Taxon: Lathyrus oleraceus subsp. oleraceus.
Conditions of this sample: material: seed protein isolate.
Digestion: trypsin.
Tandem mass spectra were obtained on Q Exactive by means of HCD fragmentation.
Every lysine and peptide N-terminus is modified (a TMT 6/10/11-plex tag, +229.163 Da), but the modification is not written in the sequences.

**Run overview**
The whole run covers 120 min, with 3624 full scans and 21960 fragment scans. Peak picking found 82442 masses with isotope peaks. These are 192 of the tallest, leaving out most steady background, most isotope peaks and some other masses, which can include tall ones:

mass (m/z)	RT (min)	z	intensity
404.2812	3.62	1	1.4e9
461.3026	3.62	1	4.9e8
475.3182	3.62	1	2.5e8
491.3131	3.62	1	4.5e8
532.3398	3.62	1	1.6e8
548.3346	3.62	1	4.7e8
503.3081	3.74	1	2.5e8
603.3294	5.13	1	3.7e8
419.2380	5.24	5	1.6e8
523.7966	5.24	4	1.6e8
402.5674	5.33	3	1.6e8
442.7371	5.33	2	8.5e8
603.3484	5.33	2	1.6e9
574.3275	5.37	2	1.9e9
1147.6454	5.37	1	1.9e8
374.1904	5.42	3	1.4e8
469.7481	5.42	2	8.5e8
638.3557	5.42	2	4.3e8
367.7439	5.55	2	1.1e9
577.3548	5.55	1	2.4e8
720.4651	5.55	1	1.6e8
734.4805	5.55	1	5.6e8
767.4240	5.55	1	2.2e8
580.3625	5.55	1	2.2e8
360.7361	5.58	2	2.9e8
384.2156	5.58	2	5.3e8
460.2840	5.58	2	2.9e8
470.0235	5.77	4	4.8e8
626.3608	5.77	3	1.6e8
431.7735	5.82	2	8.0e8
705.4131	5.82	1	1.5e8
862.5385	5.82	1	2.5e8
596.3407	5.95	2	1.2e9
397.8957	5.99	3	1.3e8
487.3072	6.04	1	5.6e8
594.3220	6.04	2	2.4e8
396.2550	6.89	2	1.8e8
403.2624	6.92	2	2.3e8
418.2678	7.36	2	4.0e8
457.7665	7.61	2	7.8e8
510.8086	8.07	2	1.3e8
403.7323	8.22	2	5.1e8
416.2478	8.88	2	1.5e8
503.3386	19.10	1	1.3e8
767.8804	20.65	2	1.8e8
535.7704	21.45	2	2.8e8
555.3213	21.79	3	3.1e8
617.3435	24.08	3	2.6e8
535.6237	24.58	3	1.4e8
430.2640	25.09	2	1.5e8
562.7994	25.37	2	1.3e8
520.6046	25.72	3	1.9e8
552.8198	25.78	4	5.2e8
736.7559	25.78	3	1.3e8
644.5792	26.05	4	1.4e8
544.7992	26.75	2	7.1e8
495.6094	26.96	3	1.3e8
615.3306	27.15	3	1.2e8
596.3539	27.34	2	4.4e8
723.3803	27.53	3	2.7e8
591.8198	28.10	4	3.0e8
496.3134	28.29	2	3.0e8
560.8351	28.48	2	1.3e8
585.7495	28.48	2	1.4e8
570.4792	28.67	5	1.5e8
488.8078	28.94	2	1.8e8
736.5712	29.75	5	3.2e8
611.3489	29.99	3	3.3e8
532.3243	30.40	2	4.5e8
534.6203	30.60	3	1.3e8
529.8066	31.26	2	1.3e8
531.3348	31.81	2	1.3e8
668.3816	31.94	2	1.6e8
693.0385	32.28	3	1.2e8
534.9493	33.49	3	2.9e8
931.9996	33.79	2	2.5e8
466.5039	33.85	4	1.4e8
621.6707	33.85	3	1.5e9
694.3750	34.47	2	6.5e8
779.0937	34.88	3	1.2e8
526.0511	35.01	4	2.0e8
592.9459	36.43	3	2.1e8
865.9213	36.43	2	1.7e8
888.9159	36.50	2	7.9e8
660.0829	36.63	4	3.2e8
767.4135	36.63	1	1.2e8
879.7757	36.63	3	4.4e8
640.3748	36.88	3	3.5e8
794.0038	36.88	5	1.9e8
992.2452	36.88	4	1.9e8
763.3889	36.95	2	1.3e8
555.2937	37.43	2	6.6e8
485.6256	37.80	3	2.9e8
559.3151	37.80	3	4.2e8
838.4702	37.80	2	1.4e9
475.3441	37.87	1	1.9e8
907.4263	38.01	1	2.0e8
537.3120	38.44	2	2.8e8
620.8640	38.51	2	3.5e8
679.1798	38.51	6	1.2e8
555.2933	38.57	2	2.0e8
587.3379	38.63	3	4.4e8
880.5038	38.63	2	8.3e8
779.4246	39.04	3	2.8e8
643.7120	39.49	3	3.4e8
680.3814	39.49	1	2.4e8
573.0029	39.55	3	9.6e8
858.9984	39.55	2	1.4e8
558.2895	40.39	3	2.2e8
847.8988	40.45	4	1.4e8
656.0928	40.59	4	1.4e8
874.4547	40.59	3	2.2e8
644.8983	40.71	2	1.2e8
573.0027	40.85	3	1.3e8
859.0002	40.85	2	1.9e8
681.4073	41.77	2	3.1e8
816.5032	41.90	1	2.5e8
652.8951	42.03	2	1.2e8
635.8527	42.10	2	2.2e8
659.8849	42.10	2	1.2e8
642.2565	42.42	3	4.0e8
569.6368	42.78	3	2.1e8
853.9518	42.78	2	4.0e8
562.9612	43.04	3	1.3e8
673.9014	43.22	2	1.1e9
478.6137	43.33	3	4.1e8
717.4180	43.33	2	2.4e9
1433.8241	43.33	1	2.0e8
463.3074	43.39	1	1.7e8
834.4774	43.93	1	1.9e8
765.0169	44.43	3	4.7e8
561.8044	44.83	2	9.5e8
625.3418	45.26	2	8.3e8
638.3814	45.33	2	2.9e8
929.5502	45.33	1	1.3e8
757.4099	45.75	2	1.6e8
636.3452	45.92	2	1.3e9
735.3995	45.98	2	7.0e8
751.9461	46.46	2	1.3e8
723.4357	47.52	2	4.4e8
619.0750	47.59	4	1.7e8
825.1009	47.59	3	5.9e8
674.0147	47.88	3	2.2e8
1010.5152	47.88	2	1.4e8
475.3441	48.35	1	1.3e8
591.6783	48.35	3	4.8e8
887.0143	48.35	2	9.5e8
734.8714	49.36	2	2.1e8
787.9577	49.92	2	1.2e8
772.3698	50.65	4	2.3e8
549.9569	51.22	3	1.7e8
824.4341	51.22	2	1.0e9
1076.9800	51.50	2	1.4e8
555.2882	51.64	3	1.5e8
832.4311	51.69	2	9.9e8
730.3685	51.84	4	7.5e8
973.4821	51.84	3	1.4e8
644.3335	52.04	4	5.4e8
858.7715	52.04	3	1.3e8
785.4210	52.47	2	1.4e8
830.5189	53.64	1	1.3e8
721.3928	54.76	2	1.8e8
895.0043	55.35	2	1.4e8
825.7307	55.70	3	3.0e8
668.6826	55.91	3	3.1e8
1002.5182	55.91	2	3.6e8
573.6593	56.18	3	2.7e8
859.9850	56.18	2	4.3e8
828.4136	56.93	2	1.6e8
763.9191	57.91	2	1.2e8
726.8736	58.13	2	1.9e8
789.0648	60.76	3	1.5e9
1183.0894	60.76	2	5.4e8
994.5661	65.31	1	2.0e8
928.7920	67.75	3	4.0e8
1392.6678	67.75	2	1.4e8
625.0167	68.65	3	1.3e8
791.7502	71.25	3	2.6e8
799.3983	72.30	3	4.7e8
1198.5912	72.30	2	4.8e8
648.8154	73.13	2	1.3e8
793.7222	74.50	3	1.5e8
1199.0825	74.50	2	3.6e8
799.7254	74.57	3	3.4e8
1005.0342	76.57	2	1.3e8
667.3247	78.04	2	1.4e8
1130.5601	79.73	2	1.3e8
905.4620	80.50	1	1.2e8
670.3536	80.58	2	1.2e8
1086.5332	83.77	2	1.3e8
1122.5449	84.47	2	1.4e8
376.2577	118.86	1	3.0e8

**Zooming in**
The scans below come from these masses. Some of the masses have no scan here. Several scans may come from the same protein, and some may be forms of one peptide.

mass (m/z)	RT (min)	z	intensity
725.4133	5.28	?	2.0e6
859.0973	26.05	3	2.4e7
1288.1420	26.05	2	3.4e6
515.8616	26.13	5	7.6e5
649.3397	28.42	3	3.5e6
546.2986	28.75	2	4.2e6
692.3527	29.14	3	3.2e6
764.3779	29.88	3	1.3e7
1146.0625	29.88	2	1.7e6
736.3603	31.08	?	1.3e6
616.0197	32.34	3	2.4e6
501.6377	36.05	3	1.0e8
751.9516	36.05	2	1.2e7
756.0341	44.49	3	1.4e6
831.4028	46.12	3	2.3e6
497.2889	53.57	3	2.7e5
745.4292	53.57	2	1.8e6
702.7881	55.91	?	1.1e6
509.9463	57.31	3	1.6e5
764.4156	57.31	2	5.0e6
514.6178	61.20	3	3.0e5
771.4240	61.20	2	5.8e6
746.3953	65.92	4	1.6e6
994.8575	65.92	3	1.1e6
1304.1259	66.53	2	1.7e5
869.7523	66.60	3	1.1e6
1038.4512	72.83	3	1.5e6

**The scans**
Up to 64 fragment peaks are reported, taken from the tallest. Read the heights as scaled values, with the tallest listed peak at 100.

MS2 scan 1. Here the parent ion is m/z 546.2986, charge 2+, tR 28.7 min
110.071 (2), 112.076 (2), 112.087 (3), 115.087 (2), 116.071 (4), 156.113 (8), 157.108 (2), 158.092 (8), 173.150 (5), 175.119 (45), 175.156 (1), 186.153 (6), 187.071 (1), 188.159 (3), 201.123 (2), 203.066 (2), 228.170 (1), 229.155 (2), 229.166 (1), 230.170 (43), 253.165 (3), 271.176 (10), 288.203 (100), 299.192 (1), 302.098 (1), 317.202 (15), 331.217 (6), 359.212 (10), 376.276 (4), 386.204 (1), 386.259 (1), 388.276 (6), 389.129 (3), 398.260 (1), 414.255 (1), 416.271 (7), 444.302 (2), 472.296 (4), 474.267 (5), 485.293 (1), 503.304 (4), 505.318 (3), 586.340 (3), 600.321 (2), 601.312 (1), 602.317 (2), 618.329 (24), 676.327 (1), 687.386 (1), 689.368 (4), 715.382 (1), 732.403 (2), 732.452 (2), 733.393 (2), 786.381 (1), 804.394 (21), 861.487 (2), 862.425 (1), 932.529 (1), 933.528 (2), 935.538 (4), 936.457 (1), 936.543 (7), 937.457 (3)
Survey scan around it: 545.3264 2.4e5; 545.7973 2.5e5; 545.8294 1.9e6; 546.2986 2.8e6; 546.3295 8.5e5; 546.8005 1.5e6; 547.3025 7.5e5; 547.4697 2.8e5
Peak labels: {"175.119": "y1", "288.203": "y2", "474.267": "y4", "676.327": "y6", "317.202": "b1", "416.271": "b2", "503.304": "b3", "618.329": "b4", "689.368": "b5", "804.394": "b6", "157.108": "y1-H2O", "158.092": "y1-NH3", "271.176": "y2-NH3", "386.204": "y3-NH3", "398.260": "b2-H2O", "485.293": "b3-H2O", "600.321": "b4-H2O", "786.381": "b6-H2O", "388.276": "a2", "187.071": "int DA", "203.066": "int SD", "302.098": "int DAD", "389.129": "int SDAD", "112.087": "imm(R-NH3)", "230.170": "tag ion"}
Matches:
#1 SVSDADIR | confident, 99%

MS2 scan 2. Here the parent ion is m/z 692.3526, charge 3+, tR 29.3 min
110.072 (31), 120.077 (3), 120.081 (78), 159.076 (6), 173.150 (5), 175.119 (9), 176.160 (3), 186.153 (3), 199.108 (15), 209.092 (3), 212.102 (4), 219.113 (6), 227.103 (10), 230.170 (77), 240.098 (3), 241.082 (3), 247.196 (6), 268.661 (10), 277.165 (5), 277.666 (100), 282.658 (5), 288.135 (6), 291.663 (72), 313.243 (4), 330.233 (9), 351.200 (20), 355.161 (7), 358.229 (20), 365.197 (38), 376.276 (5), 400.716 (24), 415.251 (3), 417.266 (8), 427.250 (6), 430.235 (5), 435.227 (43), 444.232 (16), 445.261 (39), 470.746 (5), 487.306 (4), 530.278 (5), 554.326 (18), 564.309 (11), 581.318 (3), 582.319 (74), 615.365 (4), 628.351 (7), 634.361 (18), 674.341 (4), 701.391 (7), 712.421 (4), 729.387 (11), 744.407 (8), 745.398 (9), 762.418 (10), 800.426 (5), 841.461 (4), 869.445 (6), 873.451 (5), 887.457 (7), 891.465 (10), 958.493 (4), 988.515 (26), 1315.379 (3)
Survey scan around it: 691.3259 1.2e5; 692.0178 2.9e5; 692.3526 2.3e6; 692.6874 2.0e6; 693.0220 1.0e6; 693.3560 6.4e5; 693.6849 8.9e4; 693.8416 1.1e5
Peak labels: {"634.361": "y3", "762.418": "y4", "891.465": "y5", "988.515": "y6", "358.229": "b1", "445.261": "b2", "582.319": "b3", "291.663": "b3(2+)", "729.387": "b4", "365.197": "b4(2+)", "800.426": "b5", "400.716": "b5(2+)", "887.457": "b6", "444.232": "b6(2+)", "958.493": "b7", "744.407": "y4-H2O", "745.398": "y4-NH3", "873.451": "y5-H2O", "427.250": "b2-H2O", "564.309": "b3-H2O", "282.658": "b3-H2O(2+)", "869.445": "b6-H2O", "435.227": "b6-H2O(2+)", "470.746": "b7-H2O(2+)", "330.233": "a1", "417.266": "a2", "554.326": "a3", "701.391": "a4", "159.076": "int AS", "199.108": "int EP-CO", "209.092": "int EP-H2O", "219.113": "int FA", "227.103": "int EP", "355.161": "int PEQ", "487.306": "int KE", "615.365": "int EQK", "712.421": "int PEQK", "841.461": "int PEQKE", "110.072": "imm(H)", "120.081": "imm(F)", "230.170": "tag ion"}
Matches:
#1 QSHFASAEPEQKEE | confident, 99%

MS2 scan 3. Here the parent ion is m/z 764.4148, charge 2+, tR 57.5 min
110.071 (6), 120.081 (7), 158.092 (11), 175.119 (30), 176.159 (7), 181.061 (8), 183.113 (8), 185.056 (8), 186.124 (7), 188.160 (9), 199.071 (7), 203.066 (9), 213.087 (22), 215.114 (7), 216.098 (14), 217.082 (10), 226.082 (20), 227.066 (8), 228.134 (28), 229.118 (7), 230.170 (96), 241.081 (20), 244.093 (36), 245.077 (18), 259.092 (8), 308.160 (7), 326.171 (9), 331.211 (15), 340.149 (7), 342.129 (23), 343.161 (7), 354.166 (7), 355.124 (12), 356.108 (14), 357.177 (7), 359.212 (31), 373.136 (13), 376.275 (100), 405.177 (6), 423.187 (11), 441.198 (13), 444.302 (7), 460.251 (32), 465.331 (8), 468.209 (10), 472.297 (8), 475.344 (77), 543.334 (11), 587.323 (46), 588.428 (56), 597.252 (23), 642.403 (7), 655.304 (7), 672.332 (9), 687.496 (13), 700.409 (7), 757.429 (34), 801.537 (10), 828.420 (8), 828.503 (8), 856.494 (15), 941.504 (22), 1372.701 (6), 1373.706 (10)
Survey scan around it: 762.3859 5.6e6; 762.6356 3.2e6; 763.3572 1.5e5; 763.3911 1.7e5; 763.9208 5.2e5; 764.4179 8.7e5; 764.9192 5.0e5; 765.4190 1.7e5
Peak labels: {"175.119": "y1", "331.211": "y3", "460.251": "y4", "672.332": "y6", "828.420": "y8", "941.504": "y9", "359.212": "b1", "472.297": "b2", "587.323": "b3", "700.409": "b4", "757.429": "b5", "856.494": "b6", "158.092": "y1-NH3", "215.114": "y2-NH3", "655.304": "y6-NH3", "444.302": "a2", "828.503": "a6", "342.129": "int PDE", "441.198": "int VPDE", "230.170": "tag ion"}
Matches:
#1 EIDIGVPDEVGR | confident, 99%

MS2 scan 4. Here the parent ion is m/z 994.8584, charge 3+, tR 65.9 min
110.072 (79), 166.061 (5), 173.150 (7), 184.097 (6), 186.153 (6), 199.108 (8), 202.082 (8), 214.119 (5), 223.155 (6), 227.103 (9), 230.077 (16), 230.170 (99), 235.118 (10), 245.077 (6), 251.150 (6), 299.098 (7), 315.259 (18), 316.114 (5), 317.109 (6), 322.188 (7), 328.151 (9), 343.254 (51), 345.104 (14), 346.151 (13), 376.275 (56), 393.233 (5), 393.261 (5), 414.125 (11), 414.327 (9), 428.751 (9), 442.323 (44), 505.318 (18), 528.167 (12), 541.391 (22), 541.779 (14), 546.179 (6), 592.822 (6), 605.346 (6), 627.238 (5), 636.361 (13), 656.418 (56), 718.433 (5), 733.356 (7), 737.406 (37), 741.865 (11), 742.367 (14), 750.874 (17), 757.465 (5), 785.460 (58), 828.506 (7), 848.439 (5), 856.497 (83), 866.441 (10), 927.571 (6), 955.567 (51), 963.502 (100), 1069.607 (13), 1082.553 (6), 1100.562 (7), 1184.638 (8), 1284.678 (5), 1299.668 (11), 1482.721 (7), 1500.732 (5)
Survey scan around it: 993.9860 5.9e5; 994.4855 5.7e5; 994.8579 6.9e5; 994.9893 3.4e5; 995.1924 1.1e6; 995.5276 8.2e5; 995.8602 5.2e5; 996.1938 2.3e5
Peak labels: {"376.275": "y1", "505.318": "y2", "636.361": "y3", "737.406": "y4", "866.441": "y5", "963.502": "y6", "1100.562": "y7", "1284.678": "y9", "343.254": "b1", "442.323": "b2", "541.391": "b3", "656.418": "b4", "785.460": "b5", "856.497": "b6", "955.567": "b7", "1069.607": "b8", "1184.638": "b9", "1299.668": "b10", "1500.732": "b12", "848.439": "y5-H2O", "1082.553": "y7-H2O", "541.779": "y7-H2O(2+)", "1482.721": "b12-H2O", "315.259": "a1", "414.327": "a2", "757.465": "a5", "828.506": "a6", "927.571": "a7", "199.108": "int PE-CO", "202.082": "int NS", "214.119": "int VN", "223.155": "int LH-CO", "227.103": "int PE", "230.077": "int ND", "235.118": "int HP", "245.077": "int DE", "251.150": "int LH", "299.098": "int DNS-H2O", "316.114": "int DEA", "317.109": "int DNS", "322.188": "int ALH", "328.151": "int PET", "345.104": "int NDD", "110.072": "imm(H)", "230.170": "tag ion"}
Matches:
#1 LVVDEAVNDDNSVVALHPETMEK | confident, 99%

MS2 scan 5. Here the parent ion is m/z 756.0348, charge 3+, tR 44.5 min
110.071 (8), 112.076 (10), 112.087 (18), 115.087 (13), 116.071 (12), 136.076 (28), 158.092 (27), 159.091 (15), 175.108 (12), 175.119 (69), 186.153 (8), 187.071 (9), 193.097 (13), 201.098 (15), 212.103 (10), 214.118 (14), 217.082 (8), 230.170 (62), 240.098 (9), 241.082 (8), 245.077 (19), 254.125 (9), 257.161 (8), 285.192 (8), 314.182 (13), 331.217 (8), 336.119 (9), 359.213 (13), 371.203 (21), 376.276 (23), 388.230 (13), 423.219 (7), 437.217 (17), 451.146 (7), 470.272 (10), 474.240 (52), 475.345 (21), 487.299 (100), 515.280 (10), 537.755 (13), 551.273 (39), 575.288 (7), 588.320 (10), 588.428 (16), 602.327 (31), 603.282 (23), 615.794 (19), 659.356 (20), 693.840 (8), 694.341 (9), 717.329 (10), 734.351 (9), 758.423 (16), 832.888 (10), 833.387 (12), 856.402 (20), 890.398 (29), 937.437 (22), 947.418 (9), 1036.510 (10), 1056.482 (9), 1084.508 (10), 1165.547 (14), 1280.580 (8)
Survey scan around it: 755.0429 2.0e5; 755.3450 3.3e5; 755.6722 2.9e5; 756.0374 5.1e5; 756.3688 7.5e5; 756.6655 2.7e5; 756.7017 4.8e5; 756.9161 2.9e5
Peak labels: {"175.119": "y1", "388.230": "y4", "487.299": "y5", "602.327": "y6", "937.437": "y9", "1036.510": "y10", "1165.547": "y11", "1280.580": "y12", "359.213": "b1", "474.240": "b2", "603.282": "b3", "717.329": "b4", "437.217": "b5(2+)", "551.273": "b7(2+)", "615.794": "b8(2+)", "693.840": "b10(2+)", "832.888": "b12(2+)", "890.398": "b13(2+)", "158.092": "y1-NH3", "257.161": "y2-NH3", "314.182": "y3-NH3", "371.203": "y4-NH3", "470.272": "y5-NH3", "856.402": "b5-NH3", "1084.508": "b7-NH3", "331.217": "a1", "575.288": "a3", "214.118": "int VGG", "217.082": "int DE-CO", "245.077": "int DE", "336.119": "int GYD", "451.146": "int GYDD", "112.087": "imm(R-NH3)", "136.076": "imm(Y)", "230.170": "tag ion", "694.341": "b10(2+) 13C", "833.387": "b12(2+) 13C"}
Matches:
#1 EDENRLDEVGYDDVGGVR | confident, 99%

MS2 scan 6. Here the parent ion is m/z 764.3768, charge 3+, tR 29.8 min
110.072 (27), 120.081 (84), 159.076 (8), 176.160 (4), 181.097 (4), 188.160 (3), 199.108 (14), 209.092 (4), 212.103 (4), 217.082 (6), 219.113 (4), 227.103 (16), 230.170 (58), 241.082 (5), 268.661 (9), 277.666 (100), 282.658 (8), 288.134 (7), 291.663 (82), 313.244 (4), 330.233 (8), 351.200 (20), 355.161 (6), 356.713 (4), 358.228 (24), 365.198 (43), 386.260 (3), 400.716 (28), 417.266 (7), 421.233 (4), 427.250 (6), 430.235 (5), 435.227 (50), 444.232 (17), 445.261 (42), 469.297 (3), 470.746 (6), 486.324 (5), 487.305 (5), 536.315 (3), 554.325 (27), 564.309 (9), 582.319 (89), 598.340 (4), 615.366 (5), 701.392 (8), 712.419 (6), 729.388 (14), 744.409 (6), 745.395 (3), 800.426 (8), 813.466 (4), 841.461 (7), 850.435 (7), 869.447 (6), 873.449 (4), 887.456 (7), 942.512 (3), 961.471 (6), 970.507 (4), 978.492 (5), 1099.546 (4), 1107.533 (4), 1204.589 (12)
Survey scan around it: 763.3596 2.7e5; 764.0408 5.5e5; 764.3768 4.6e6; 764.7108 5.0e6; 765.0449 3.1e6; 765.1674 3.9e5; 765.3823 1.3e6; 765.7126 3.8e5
Relative to scan 2, the neutral mass is about 216.07 Da heavier. Shared peaks include scan 2's b3, b3(2+), b4, b4(2+), b5, b5(2+), b6 and b6(2+). Shifted by that mass: scan 2's y3 to 850.435 (y5 here), y4 to 978.492 (y6 here), y5 to 1107.533 (y7 here), y6 to 1204.589 (y8 here).
Peak labels: {"850.435": "y5", "978.492": "y6", "1107.533": "y7", "1204.589": "y8", "358.228": "b1", "445.261": "b2", "582.319": "b3", "291.663": "b3(2+)", "729.388": "b4", "365.198": "b4(2+)", "800.426": "b5", "400.716": "b5(2+)", "887.456": "b6", "444.232": "b6(2+)", "217.082": "y2-H2O", "961.471": "y6-NH3", "427.250": "b2-H2O", "564.309": "b3-H2O", "282.658": "b3-H2O(2+)", "869.447": "b6-H2O", "435.227": "b6-H2O(2+)", "470.746": "b7-H2O(2+)", "330.233": "a1", "417.266": "a2", "554.325": "a3", "701.392": "a4", "159.076": "int AS", "199.108": "int EP-CO", "209.092": "int EP-H2O", "219.113": "int FA", "227.103": "int EP", "355.161": "int PEQ", "469.297": "int KE-H2O", "486.324": "int QK", "487.305": "int KE", "615.366": "int EQK", "712.419": "int PEQK", "744.409": "int EQKE", "745.395": "int KEEE", "841.461": "int PEQKE", "970.507": "int PEQKEE", "110.072": "imm(H)", "120.081": "imm(F)", "230.170": "tag ion"}
Matches:
#1 QSHFASAEPEQKEEES | confident, 99%

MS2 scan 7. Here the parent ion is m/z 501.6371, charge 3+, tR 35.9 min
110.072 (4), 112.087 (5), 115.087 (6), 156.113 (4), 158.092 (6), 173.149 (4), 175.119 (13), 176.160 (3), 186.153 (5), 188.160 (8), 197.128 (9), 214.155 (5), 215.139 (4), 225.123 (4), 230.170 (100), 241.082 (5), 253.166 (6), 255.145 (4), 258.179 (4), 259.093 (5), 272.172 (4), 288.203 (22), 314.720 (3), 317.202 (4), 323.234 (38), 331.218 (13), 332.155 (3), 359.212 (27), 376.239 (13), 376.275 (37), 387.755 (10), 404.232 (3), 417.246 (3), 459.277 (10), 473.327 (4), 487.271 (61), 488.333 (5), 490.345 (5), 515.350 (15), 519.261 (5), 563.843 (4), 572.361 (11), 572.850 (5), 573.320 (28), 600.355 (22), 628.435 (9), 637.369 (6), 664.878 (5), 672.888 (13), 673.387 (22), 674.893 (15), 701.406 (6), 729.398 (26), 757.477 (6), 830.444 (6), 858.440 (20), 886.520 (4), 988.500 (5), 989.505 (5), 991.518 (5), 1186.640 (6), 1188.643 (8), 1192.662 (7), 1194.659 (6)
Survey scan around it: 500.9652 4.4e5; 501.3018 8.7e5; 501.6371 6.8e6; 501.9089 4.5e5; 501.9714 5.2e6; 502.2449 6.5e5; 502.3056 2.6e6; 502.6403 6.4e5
Peak labels: {"376.275": "y1", "323.234": "y3(2+)", "387.755": "y4(2+)", "572.850": "y7(2+)", "359.212": "b1", "487.271": "b2", "600.355": "b3", "729.398": "b4", "858.440": "b5", "515.350": "y2-NH3", "258.179": "y2-NH3(2+)", "628.435": "y3-NH3", "314.720": "y3-NH3(2+)", "757.477": "y4-NH3", "886.520": "y5-NH3", "563.843": "y7-H2O(2+)", "331.218": "a1", "459.277": "a2", "572.361": "a3", "701.406": "a4", "830.444": "a5", "241.082": "int EE-H2O", "259.093": "int EE", "112.087": "imm(R-NH3)", "230.170": "tag ion"}
Matches:
#1 EQIEELRK | confident, 99%

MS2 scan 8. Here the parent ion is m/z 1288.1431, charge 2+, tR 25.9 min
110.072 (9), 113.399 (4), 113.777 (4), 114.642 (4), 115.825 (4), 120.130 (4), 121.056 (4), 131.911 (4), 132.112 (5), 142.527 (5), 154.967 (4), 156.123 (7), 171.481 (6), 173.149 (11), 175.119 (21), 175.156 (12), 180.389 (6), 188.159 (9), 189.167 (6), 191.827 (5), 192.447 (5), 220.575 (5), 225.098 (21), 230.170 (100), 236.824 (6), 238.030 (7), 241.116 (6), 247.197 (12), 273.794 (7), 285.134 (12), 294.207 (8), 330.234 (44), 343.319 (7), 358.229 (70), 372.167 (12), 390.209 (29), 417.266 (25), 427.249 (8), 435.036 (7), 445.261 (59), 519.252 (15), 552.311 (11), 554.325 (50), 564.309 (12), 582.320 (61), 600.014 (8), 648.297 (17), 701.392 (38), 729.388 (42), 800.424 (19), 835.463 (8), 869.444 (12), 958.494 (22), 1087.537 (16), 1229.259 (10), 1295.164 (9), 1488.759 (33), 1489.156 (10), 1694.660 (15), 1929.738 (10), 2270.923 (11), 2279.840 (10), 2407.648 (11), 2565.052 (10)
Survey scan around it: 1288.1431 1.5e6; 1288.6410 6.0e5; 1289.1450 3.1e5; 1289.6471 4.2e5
Against scan 6, the neutral mass is about 284.16 Da heavier. Shared peaks include that scan's b1, b2, b3, b4 and b5. Moved by the same mass: scan 6's y8 to 1488.759 (y10 here).
Peak labels: {"175.119": "y1", "390.209": "y3", "519.252": "y4", "648.297": "y5", "1488.759": "y10", "358.229": "b1", "445.261": "b2", "582.320": "b3", "729.388": "b4", "800.424": "b5", "958.494": "b7", "1087.537": "b8", "427.249": "b2-H2O", "564.309": "b3-H2O", "869.444": "b6-H2O", "330.234": "a1", "417.266": "a2", "554.325": "a3", "701.392": "a4", "225.098": "int SH", "285.134": "int HF", "372.167": "int SHF", "110.072": "imm(H)", "230.170": "tag ion"}
Matches:
#1 QSHFASAEPEQKEEESQR | confident, 99%

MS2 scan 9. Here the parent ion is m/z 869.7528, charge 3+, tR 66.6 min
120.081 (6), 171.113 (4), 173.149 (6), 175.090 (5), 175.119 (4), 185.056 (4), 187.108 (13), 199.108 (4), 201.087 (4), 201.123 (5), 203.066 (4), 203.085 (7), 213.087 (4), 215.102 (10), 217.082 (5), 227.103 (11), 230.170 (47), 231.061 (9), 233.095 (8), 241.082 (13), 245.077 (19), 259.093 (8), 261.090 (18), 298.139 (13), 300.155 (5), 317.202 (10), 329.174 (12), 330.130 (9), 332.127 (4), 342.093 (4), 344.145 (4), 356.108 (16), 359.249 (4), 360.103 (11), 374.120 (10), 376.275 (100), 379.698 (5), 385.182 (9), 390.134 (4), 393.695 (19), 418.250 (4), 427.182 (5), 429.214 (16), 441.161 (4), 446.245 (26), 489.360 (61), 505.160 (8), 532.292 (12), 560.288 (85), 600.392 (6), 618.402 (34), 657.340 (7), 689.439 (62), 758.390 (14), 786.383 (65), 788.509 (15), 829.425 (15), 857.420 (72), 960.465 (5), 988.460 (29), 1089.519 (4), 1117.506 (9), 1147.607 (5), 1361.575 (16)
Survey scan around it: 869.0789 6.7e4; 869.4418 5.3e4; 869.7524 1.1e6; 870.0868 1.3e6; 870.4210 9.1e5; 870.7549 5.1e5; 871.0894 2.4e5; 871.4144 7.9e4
Peak labels: {"376.275": "y1", "489.360": "y2", "618.402": "y3", "689.439": "y4", "788.509": "y5", "1147.607": "y8", "317.202": "b1", "446.245": "b2", "560.288": "b3", "657.340": "b4", "786.383": "b5", "857.420": "b6", "988.460": "b7", "1117.506": "b8", "1361.575": "b10", "359.249": "y1-NH3", "600.392": "y3-H2O", "418.250": "a2", "532.292": "a3", "758.390": "a5", "829.425": "a6", "960.465": "a7", "171.113": "int VA", "175.090": "int AM-CO", "187.108": "int DV-CO", "199.108": "int PE-CO", "201.087": "int EA", "203.066": "int DD-CO", "203.085": "int AM", "215.102": "int DV", "217.082": "int ED-CO", "227.103": "int PE", "231.061": "int DD", "233.095": "int ME-CO", "241.082": "int EE-H2O", "245.077": "int ED", "259.093": "int EE", "261.090": "int ME", "298.139": "int PEA", "300.155": "int EVA", "330.130": "int DVD", "332.127": "int EAM", "342.093": "int DDE-H2O", "344.145": "int EDV", "356.108": "int EED-H2O", "360.103": "int DDE", "374.120": "int EED", "390.134": "int MEE", "505.160": "int MEED", "230.170": "tag ion"}
Matches:
#1 SENPEAMEEDVDDEVAEIK | confident, 99%

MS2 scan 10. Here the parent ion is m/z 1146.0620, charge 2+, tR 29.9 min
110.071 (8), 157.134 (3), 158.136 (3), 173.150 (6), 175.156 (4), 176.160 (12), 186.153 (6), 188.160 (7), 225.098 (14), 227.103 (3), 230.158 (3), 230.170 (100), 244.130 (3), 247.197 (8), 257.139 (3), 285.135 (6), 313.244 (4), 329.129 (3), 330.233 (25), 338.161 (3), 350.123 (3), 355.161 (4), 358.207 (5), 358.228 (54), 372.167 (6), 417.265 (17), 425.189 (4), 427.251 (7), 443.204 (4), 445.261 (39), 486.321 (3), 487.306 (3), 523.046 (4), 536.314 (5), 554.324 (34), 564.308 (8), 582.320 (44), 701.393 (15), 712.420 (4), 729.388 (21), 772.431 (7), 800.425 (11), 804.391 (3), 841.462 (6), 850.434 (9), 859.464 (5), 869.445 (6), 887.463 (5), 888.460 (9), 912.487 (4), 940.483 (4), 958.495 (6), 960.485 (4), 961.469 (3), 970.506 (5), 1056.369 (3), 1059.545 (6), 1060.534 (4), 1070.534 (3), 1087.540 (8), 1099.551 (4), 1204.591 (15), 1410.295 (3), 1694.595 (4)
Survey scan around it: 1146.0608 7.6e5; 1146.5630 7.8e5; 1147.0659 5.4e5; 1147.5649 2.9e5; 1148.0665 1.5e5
Same neutral mass as scan 6, in a different charge state and at about the same time. Shared peaks include that scan's b1, b2, b3, b4, b5, b6, y5 and y8.
Peak labels: {"850.434": "y5", "1204.591": "y8", "358.228": "b1", "445.261": "b2", "582.320": "b3", "729.388": "b4", "800.425": "b5", "887.463": "b6", "958.495": "b7", "1087.540": "b8", "960.485": "y6-H2O", "961.469": "y6-NH3", "427.251": "b2-H2O", "564.308": "b3-H2O", "869.445": "b6-H2O", "940.483": "b7-H2O", "330.233": "a1", "417.265": "a2", "554.324": "a3", "701.393": "a4", "772.431": "a5", "859.464": "a6", "1059.545": "a8", "225.098": "int SH", "227.103": "int EP", "257.139": "int HF-CO", "285.135": "int HF", "355.161": "int PEQ", "372.167": "int SHF", "443.204": "int SHFA", "486.321": "int QK", "487.306": "int KE", "712.420": "int PEQK", "841.462": "int PEQKE", "970.506": "int PEQKEE", "110.071": "imm(H)", "230.170": "tag ion"}
Matches:
#1 QSHFASAEPEQKEEES | confident, 99%

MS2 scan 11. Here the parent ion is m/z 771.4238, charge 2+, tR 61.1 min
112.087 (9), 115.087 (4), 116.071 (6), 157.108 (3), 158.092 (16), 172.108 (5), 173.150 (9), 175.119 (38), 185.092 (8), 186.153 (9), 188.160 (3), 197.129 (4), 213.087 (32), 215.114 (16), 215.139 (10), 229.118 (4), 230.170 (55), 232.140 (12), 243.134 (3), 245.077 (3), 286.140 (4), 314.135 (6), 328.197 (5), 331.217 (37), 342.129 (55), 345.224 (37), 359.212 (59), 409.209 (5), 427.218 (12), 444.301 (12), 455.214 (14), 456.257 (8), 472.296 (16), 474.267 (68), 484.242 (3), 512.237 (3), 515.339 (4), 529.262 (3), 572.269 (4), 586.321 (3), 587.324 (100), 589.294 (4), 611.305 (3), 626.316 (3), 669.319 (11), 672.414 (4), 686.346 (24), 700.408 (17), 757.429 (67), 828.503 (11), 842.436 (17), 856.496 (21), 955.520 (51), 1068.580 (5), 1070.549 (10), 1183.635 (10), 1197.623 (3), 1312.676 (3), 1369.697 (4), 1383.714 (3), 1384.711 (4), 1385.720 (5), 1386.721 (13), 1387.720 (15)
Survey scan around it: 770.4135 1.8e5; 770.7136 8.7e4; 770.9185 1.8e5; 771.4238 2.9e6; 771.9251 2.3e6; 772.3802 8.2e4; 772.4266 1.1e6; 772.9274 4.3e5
Peak labels: {"175.119": "y1", "232.140": "y2", "345.224": "y3", "474.267": "y4", "589.294": "y5", "686.346": "y6", "842.436": "y8", "955.520": "y9", "1070.549": "y10", "1183.635": "y11", "359.212": "b1", "472.296": "b2", "587.324": "b3", "700.408": "b4", "757.429": "b5", "856.496": "b6", "1068.580": "b8", "1197.623": "b9", "157.108": "y1-H2O", "158.092": "y1-NH3", "215.114": "y2-NH3", "328.197": "y3-NH3", "456.257": "y4-H2O", "572.269": "y5-NH3", "669.319": "y6-NH3", "331.217": "a1", "444.301": "a2", "672.414": "a4", "828.503": "a6", "185.092": "int PD-CO", "197.129": "int VP", "213.087": "int PD", "215.139": "int EI-CO", "229.118": "int ID", "243.134": "int EI", "245.077": "int DE", "286.140": "int DIG", "342.129": "int PDE", "455.214": "int PDEI", "512.237": "int PDEIG", "112.087": "imm(R-NH3)", "230.170": "tag ion"}
Matches:
#1 EIDIGVPDEIGR | confident, 99%

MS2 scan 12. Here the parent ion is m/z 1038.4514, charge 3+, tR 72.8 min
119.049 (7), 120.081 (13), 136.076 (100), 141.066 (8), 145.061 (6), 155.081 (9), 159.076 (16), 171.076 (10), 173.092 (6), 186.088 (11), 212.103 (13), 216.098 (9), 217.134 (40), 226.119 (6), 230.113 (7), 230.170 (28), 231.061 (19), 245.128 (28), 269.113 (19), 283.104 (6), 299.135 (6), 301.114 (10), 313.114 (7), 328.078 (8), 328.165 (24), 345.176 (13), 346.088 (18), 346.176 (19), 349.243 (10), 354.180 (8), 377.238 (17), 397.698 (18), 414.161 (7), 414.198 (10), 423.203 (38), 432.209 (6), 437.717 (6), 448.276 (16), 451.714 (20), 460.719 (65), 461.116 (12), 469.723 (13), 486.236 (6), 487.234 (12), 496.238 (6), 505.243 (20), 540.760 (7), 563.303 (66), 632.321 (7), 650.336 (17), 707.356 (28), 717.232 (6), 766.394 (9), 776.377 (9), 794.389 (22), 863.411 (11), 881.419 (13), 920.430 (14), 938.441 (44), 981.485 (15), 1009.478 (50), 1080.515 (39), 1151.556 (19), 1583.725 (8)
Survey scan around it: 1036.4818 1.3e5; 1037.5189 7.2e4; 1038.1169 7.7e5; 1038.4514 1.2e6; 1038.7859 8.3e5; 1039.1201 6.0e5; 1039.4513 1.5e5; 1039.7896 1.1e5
Peak labels: {"269.113": "y2", "377.238": "b1", "448.276": "b2", "563.303": "b3", "650.336": "b4", "707.356": "b5", "794.389": "b6", "881.419": "b7", "938.441": "b8", "1009.478": "b9", "1080.515": "b10", "1151.556": "b11", "632.321": "b4-H2O", "776.377": "b6-H2O", "863.411": "b7-H2O", "920.430": "b8-H2O", "349.243": "a1", "766.394": "a6", "981.485": "a9", "141.066": "int TG-H2O", "145.061": "int SG", "155.081": "int AT-H2O", "159.076": "int TG", "173.092": "int AT", "186.088": "int AGG", "212.103": "int ATG-H2O", "216.098": "int SGA", "217.134": "int PF-CO", "230.113": "int ATG", "231.061": "int DD", "245.128": "int PF", "301.114": "int GGAD", "328.165": "int PFT-H2O", "346.088": "int DDD", "346.176": "int PFT", "461.116": "int DDDD", "120.081": "imm(F)", "136.076": "imm(Y)", "230.170": "tag ion"}
Matches:
#1 FADSGSSGAAATGASDPFTSAGGADDDDLYS at M+1 | fairly confident, 90%

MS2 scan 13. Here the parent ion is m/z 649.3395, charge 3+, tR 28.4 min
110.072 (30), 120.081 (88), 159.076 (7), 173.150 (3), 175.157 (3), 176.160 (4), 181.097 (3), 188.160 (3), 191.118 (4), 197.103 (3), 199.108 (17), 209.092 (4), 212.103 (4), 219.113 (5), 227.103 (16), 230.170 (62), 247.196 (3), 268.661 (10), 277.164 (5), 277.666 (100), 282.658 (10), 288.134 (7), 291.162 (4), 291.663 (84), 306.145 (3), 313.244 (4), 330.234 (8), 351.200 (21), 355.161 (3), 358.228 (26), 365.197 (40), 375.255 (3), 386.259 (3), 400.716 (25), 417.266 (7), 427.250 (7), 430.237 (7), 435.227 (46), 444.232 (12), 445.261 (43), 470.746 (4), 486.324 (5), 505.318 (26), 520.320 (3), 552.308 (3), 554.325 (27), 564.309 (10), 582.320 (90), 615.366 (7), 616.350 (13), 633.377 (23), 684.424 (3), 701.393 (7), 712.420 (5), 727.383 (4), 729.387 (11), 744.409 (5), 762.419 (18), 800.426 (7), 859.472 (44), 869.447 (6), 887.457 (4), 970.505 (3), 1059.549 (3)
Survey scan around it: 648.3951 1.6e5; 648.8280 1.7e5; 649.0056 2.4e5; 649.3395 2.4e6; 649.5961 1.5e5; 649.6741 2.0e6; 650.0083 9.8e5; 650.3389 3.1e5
Against scan 2, this peptide measures about 129.04 Da lighter. Recurring here: scan 2's b3, b3(2+), b4, b4(2+), b5, b5(2+), b6 and b6(2+). Shifted by that mass: scan 2's y3 to 505.318 (y2 here), y4 to 633.377 (y3 here), y5 to 762.419 (y4 here), y6 to 859.472 (y5 here).
Peak labels: {"505.318": "y2", "633.377": "y3", "762.419": "y4", "859.472": "y5", "430.237": "y5(2+)", "1059.549": "y7", "358.228": "b1", "445.261": "b2", "582.320": "b3", "291.663": "b3(2+)", "729.387": "b4", "365.197": "b4(2+)", "800.426": "b5", "400.716": "b5(2+)", "887.457": "b6", "444.232": "b6(2+)", "615.366": "y3-H2O", "616.350": "y3-NH3", "744.409": "y4-H2O", "970.505": "y6-H2O", "427.250": "b2-H2O", "564.309": "b3-H2O", "282.658": "b3-H2O(2+)", "869.447": "b6-H2O", "435.227": "b6-H2O(2+)", "470.746": "b7-H2O(2+)", "330.234": "a1", "417.266": "a2", "554.325": "a3", "701.393": "a4", "159.076": "int AS", "191.118": "int FA-CO", "199.108": "int EP-CO", "209.092": "int EP-H2O", "219.113": "int FA", "227.103": "int EP", "288.134": "int FAS-H2O", "306.145": "int FAS", "355.161": "int PEQ", "486.324": "int QK", "712.420": "int PEQK", "110.072": "imm(H)", "120.081": "imm(F)", "230.170": "tag ion"}
Matches:
#1 QSHFASAEPEQKE | confident, 99%

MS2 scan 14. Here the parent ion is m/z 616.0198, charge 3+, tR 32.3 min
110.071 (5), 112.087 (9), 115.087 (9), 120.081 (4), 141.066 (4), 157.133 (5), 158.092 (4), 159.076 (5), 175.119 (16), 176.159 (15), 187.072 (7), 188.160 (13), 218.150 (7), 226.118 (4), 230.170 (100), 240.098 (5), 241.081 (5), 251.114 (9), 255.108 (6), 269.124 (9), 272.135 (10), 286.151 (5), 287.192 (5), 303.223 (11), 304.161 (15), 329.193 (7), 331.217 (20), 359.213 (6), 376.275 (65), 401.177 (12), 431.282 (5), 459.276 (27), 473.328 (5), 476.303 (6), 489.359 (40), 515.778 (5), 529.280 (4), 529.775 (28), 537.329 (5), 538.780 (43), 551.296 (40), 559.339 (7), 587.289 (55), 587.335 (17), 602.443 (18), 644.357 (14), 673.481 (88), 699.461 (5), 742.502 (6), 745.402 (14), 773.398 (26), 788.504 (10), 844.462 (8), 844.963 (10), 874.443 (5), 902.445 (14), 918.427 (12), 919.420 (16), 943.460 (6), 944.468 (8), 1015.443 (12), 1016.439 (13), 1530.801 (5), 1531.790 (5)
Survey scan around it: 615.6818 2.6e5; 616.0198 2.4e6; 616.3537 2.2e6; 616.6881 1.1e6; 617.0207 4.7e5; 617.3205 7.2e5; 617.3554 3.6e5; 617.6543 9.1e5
Peak labels: {"376.275": "y1", "489.359": "y2", "602.443": "y3", "673.481": "y4", "788.504": "y5", "537.329": "y7(2+)", "331.217": "b1", "459.276": "b2", "587.335": "b3", "644.357": "b4", "773.398": "b5", "902.445": "b6", "529.775": "b7(2+)", "587.289": "b8(2+)", "303.223": "a1", "431.282": "a2", "559.339": "a3", "745.402": "a5", "874.443": "a6", "159.076": "int GE-CO", "187.072": "int GE", "272.135": "int RD", "286.151": "int ER", "401.177": "int ERD", "112.087": "imm(R-NH3)", "230.170": "tag ion"}
Matches:
#1 TQQGEERDAIIK | confident, 99%

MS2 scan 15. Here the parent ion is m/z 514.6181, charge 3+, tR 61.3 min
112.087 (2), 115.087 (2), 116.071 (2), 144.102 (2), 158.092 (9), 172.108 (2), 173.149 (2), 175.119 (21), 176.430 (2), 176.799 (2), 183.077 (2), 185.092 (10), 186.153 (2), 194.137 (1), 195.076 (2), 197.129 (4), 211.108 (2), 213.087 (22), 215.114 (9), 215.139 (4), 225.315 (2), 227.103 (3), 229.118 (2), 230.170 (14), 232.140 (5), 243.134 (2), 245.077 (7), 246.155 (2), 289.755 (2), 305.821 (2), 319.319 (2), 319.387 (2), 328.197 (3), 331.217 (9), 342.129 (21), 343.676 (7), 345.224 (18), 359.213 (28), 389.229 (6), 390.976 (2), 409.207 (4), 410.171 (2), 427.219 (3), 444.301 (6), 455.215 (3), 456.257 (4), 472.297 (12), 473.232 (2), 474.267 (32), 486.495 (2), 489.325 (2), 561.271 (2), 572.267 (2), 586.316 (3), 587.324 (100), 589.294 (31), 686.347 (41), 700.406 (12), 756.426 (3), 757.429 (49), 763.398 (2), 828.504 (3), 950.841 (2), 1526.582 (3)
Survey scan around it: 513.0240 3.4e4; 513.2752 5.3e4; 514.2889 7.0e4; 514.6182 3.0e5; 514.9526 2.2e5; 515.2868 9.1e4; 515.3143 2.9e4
Same neutral mass as scan 11, at another charge and at about the same time. Recurring here: scan 11's b4, b5, y1, y2, y3, y4, y5 and y6.
Peak labels: {"175.119": "y1", "232.140": "y2", "345.224": "y3", "474.267": "y4", "589.294": "y5", "686.347": "y6", "343.676": "y6(2+)", "359.213": "b1", "472.297": "b2", "587.324": "b3", "700.406": "b4", "757.429": "b5", "158.092": "y1-NH3", "215.114": "y2-NH3", "328.197": "y3-NH3", "456.257": "y4-H2O", "572.267": "y5-NH3", "331.217": "a1", "444.301": "a2", "185.092": "int PD-CO", "197.129": "int VP", "213.087": "int PD", "215.139": "int EI-CO", "229.118": "int ID", "243.134": "int EI", "245.077": "int DE", "342.129": "int PDE", "455.215": "int PDEI", "112.087": "imm(R-NH3)", "230.170": "tag ion"}
Matches:
#1 EIDIGVPDEIGR | confident, 99%

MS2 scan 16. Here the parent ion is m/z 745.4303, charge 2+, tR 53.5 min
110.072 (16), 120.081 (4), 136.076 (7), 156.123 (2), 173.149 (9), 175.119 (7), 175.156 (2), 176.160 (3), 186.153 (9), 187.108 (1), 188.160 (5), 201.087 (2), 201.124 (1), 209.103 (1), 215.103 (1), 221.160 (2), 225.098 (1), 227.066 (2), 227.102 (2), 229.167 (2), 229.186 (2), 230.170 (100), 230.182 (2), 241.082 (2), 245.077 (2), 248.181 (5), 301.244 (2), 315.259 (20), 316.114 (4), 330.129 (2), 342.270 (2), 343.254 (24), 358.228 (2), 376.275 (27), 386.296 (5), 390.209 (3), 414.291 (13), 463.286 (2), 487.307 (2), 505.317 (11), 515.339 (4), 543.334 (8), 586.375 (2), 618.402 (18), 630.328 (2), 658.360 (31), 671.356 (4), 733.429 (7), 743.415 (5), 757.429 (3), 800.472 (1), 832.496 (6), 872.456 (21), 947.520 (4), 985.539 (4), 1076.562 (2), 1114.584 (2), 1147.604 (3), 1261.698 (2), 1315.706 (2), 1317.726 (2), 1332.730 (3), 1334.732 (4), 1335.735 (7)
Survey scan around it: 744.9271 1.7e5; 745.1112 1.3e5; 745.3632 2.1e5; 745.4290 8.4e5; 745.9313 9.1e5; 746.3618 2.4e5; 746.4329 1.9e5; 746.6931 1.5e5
Peak labels: {"376.275": "y1", "505.317": "y2", "618.402": "y3", "733.429": "y4", "832.496": "y5", "947.520": "y6", "1076.562": "y7", "1147.604": "y8", "343.254": "b1", "414.291": "b2", "543.334": "b3", "658.360": "b4", "757.429": "b5", "872.456": "b6", "985.539": "b7", "1114.584": "b8", "487.307": "y2-H2O", "315.259": "a1", "386.296": "a2", "515.339": "a3", "187.108": "int DV-CO", "201.087": "int AE", "215.103": "int DV", "227.066": "int ED-H2O", "245.077": "int ED", "316.114": "int AED", "330.129": "int DVD", "230.170": "tag ion"}
Matches:
#1 LAEDVDLEK | confident, 99%

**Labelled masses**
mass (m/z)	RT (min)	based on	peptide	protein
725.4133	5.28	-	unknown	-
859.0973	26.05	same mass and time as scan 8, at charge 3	QSHFASAEPEQKEEESQR	CVCA
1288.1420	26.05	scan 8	QSHFASAEPEQKEEESQR	CVCA
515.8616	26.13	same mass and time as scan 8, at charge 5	QSHFASAEPEQKEEESQR	CVCA
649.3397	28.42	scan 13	QSHFASAEPEQKE	CVCA
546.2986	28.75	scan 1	SVSDADIR	AAA ATPase cdc48 (A0A9D4XVS1)
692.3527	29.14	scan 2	QSHFASAEPEQKEE	CVCA
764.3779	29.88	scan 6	QSHFASAEPEQKEEES	CVCA
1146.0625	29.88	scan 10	QSHFASAEPEQKEEES	CVCA
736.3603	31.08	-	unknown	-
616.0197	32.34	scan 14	TQQGEERDAIIK	CVCA
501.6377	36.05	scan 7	EQIEELRK	CVCA
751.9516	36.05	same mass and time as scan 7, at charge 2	EQIEELRK	CVCA
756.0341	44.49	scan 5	EDENRLDEVGYDDVGGVR	AAA ATPase cdc48 (A0A9D4XVS1)
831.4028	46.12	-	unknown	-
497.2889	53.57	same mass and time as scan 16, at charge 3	LAEDVDLEK	AAA ATPase cdc48 (A0A9D4XVS1)
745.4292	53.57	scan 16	LAEDVDLEK	AAA ATPase cdc48 (A0A9D4XVS1)
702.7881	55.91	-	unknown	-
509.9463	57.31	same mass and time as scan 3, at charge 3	EIDIGVPDEVGR	a variant or close relative of AAA ATPase cdc48 (A0A9D4XVS1)
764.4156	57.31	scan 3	EIDIGVPDEVGR	a variant or close relative of AAA ATPase cdc48 (A0A9D4XVS1)
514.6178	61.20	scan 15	EIDIGVPDEIGR	AAA ATPase cdc48 (A0A9D4XVS1)
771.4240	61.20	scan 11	EIDIGVPDEIGR	AAA ATPase cdc48 (A0A9D4XVS1)
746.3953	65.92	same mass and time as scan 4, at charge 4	LVVDEAVNDDNSVVALHPETMEK	AAA ATPase cdc48 (A0A9D4XVS1)
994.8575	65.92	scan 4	LVVDEAVNDDNSVVALHPETMEK	AAA ATPase cdc48 (A0A9D4XVS1)
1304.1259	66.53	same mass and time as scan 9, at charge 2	SENPEAMEEDVDDEVAEIK	AAA ATPase cdc48 (A0A9D4XVS1)
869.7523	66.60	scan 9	SENPEAMEEDVDDEVAEIK	AAA ATPase cdc48 (A0A9D4XVS1)
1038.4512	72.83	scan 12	FADSGSSGAAATGASDPFTSAGGADDDDLYS at M+1	AAA ATPase cdc48 (A0A9D4XVS1)

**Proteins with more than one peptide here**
- Scans 1, 3, 4, 5, 9, 11, 12, 15 and 16: 8 peptides of AAA ATPase cdc48 (KIW84_031612, A0A9D4XVS1) or of its close relatives.
- Scans 2, 6, 7, 8, 10, 13 and 14: 6 peptides of Convicilin (CVCA, P13915). These scans cover residues 331-342, 346-353 and 541-558 of its 571 residues.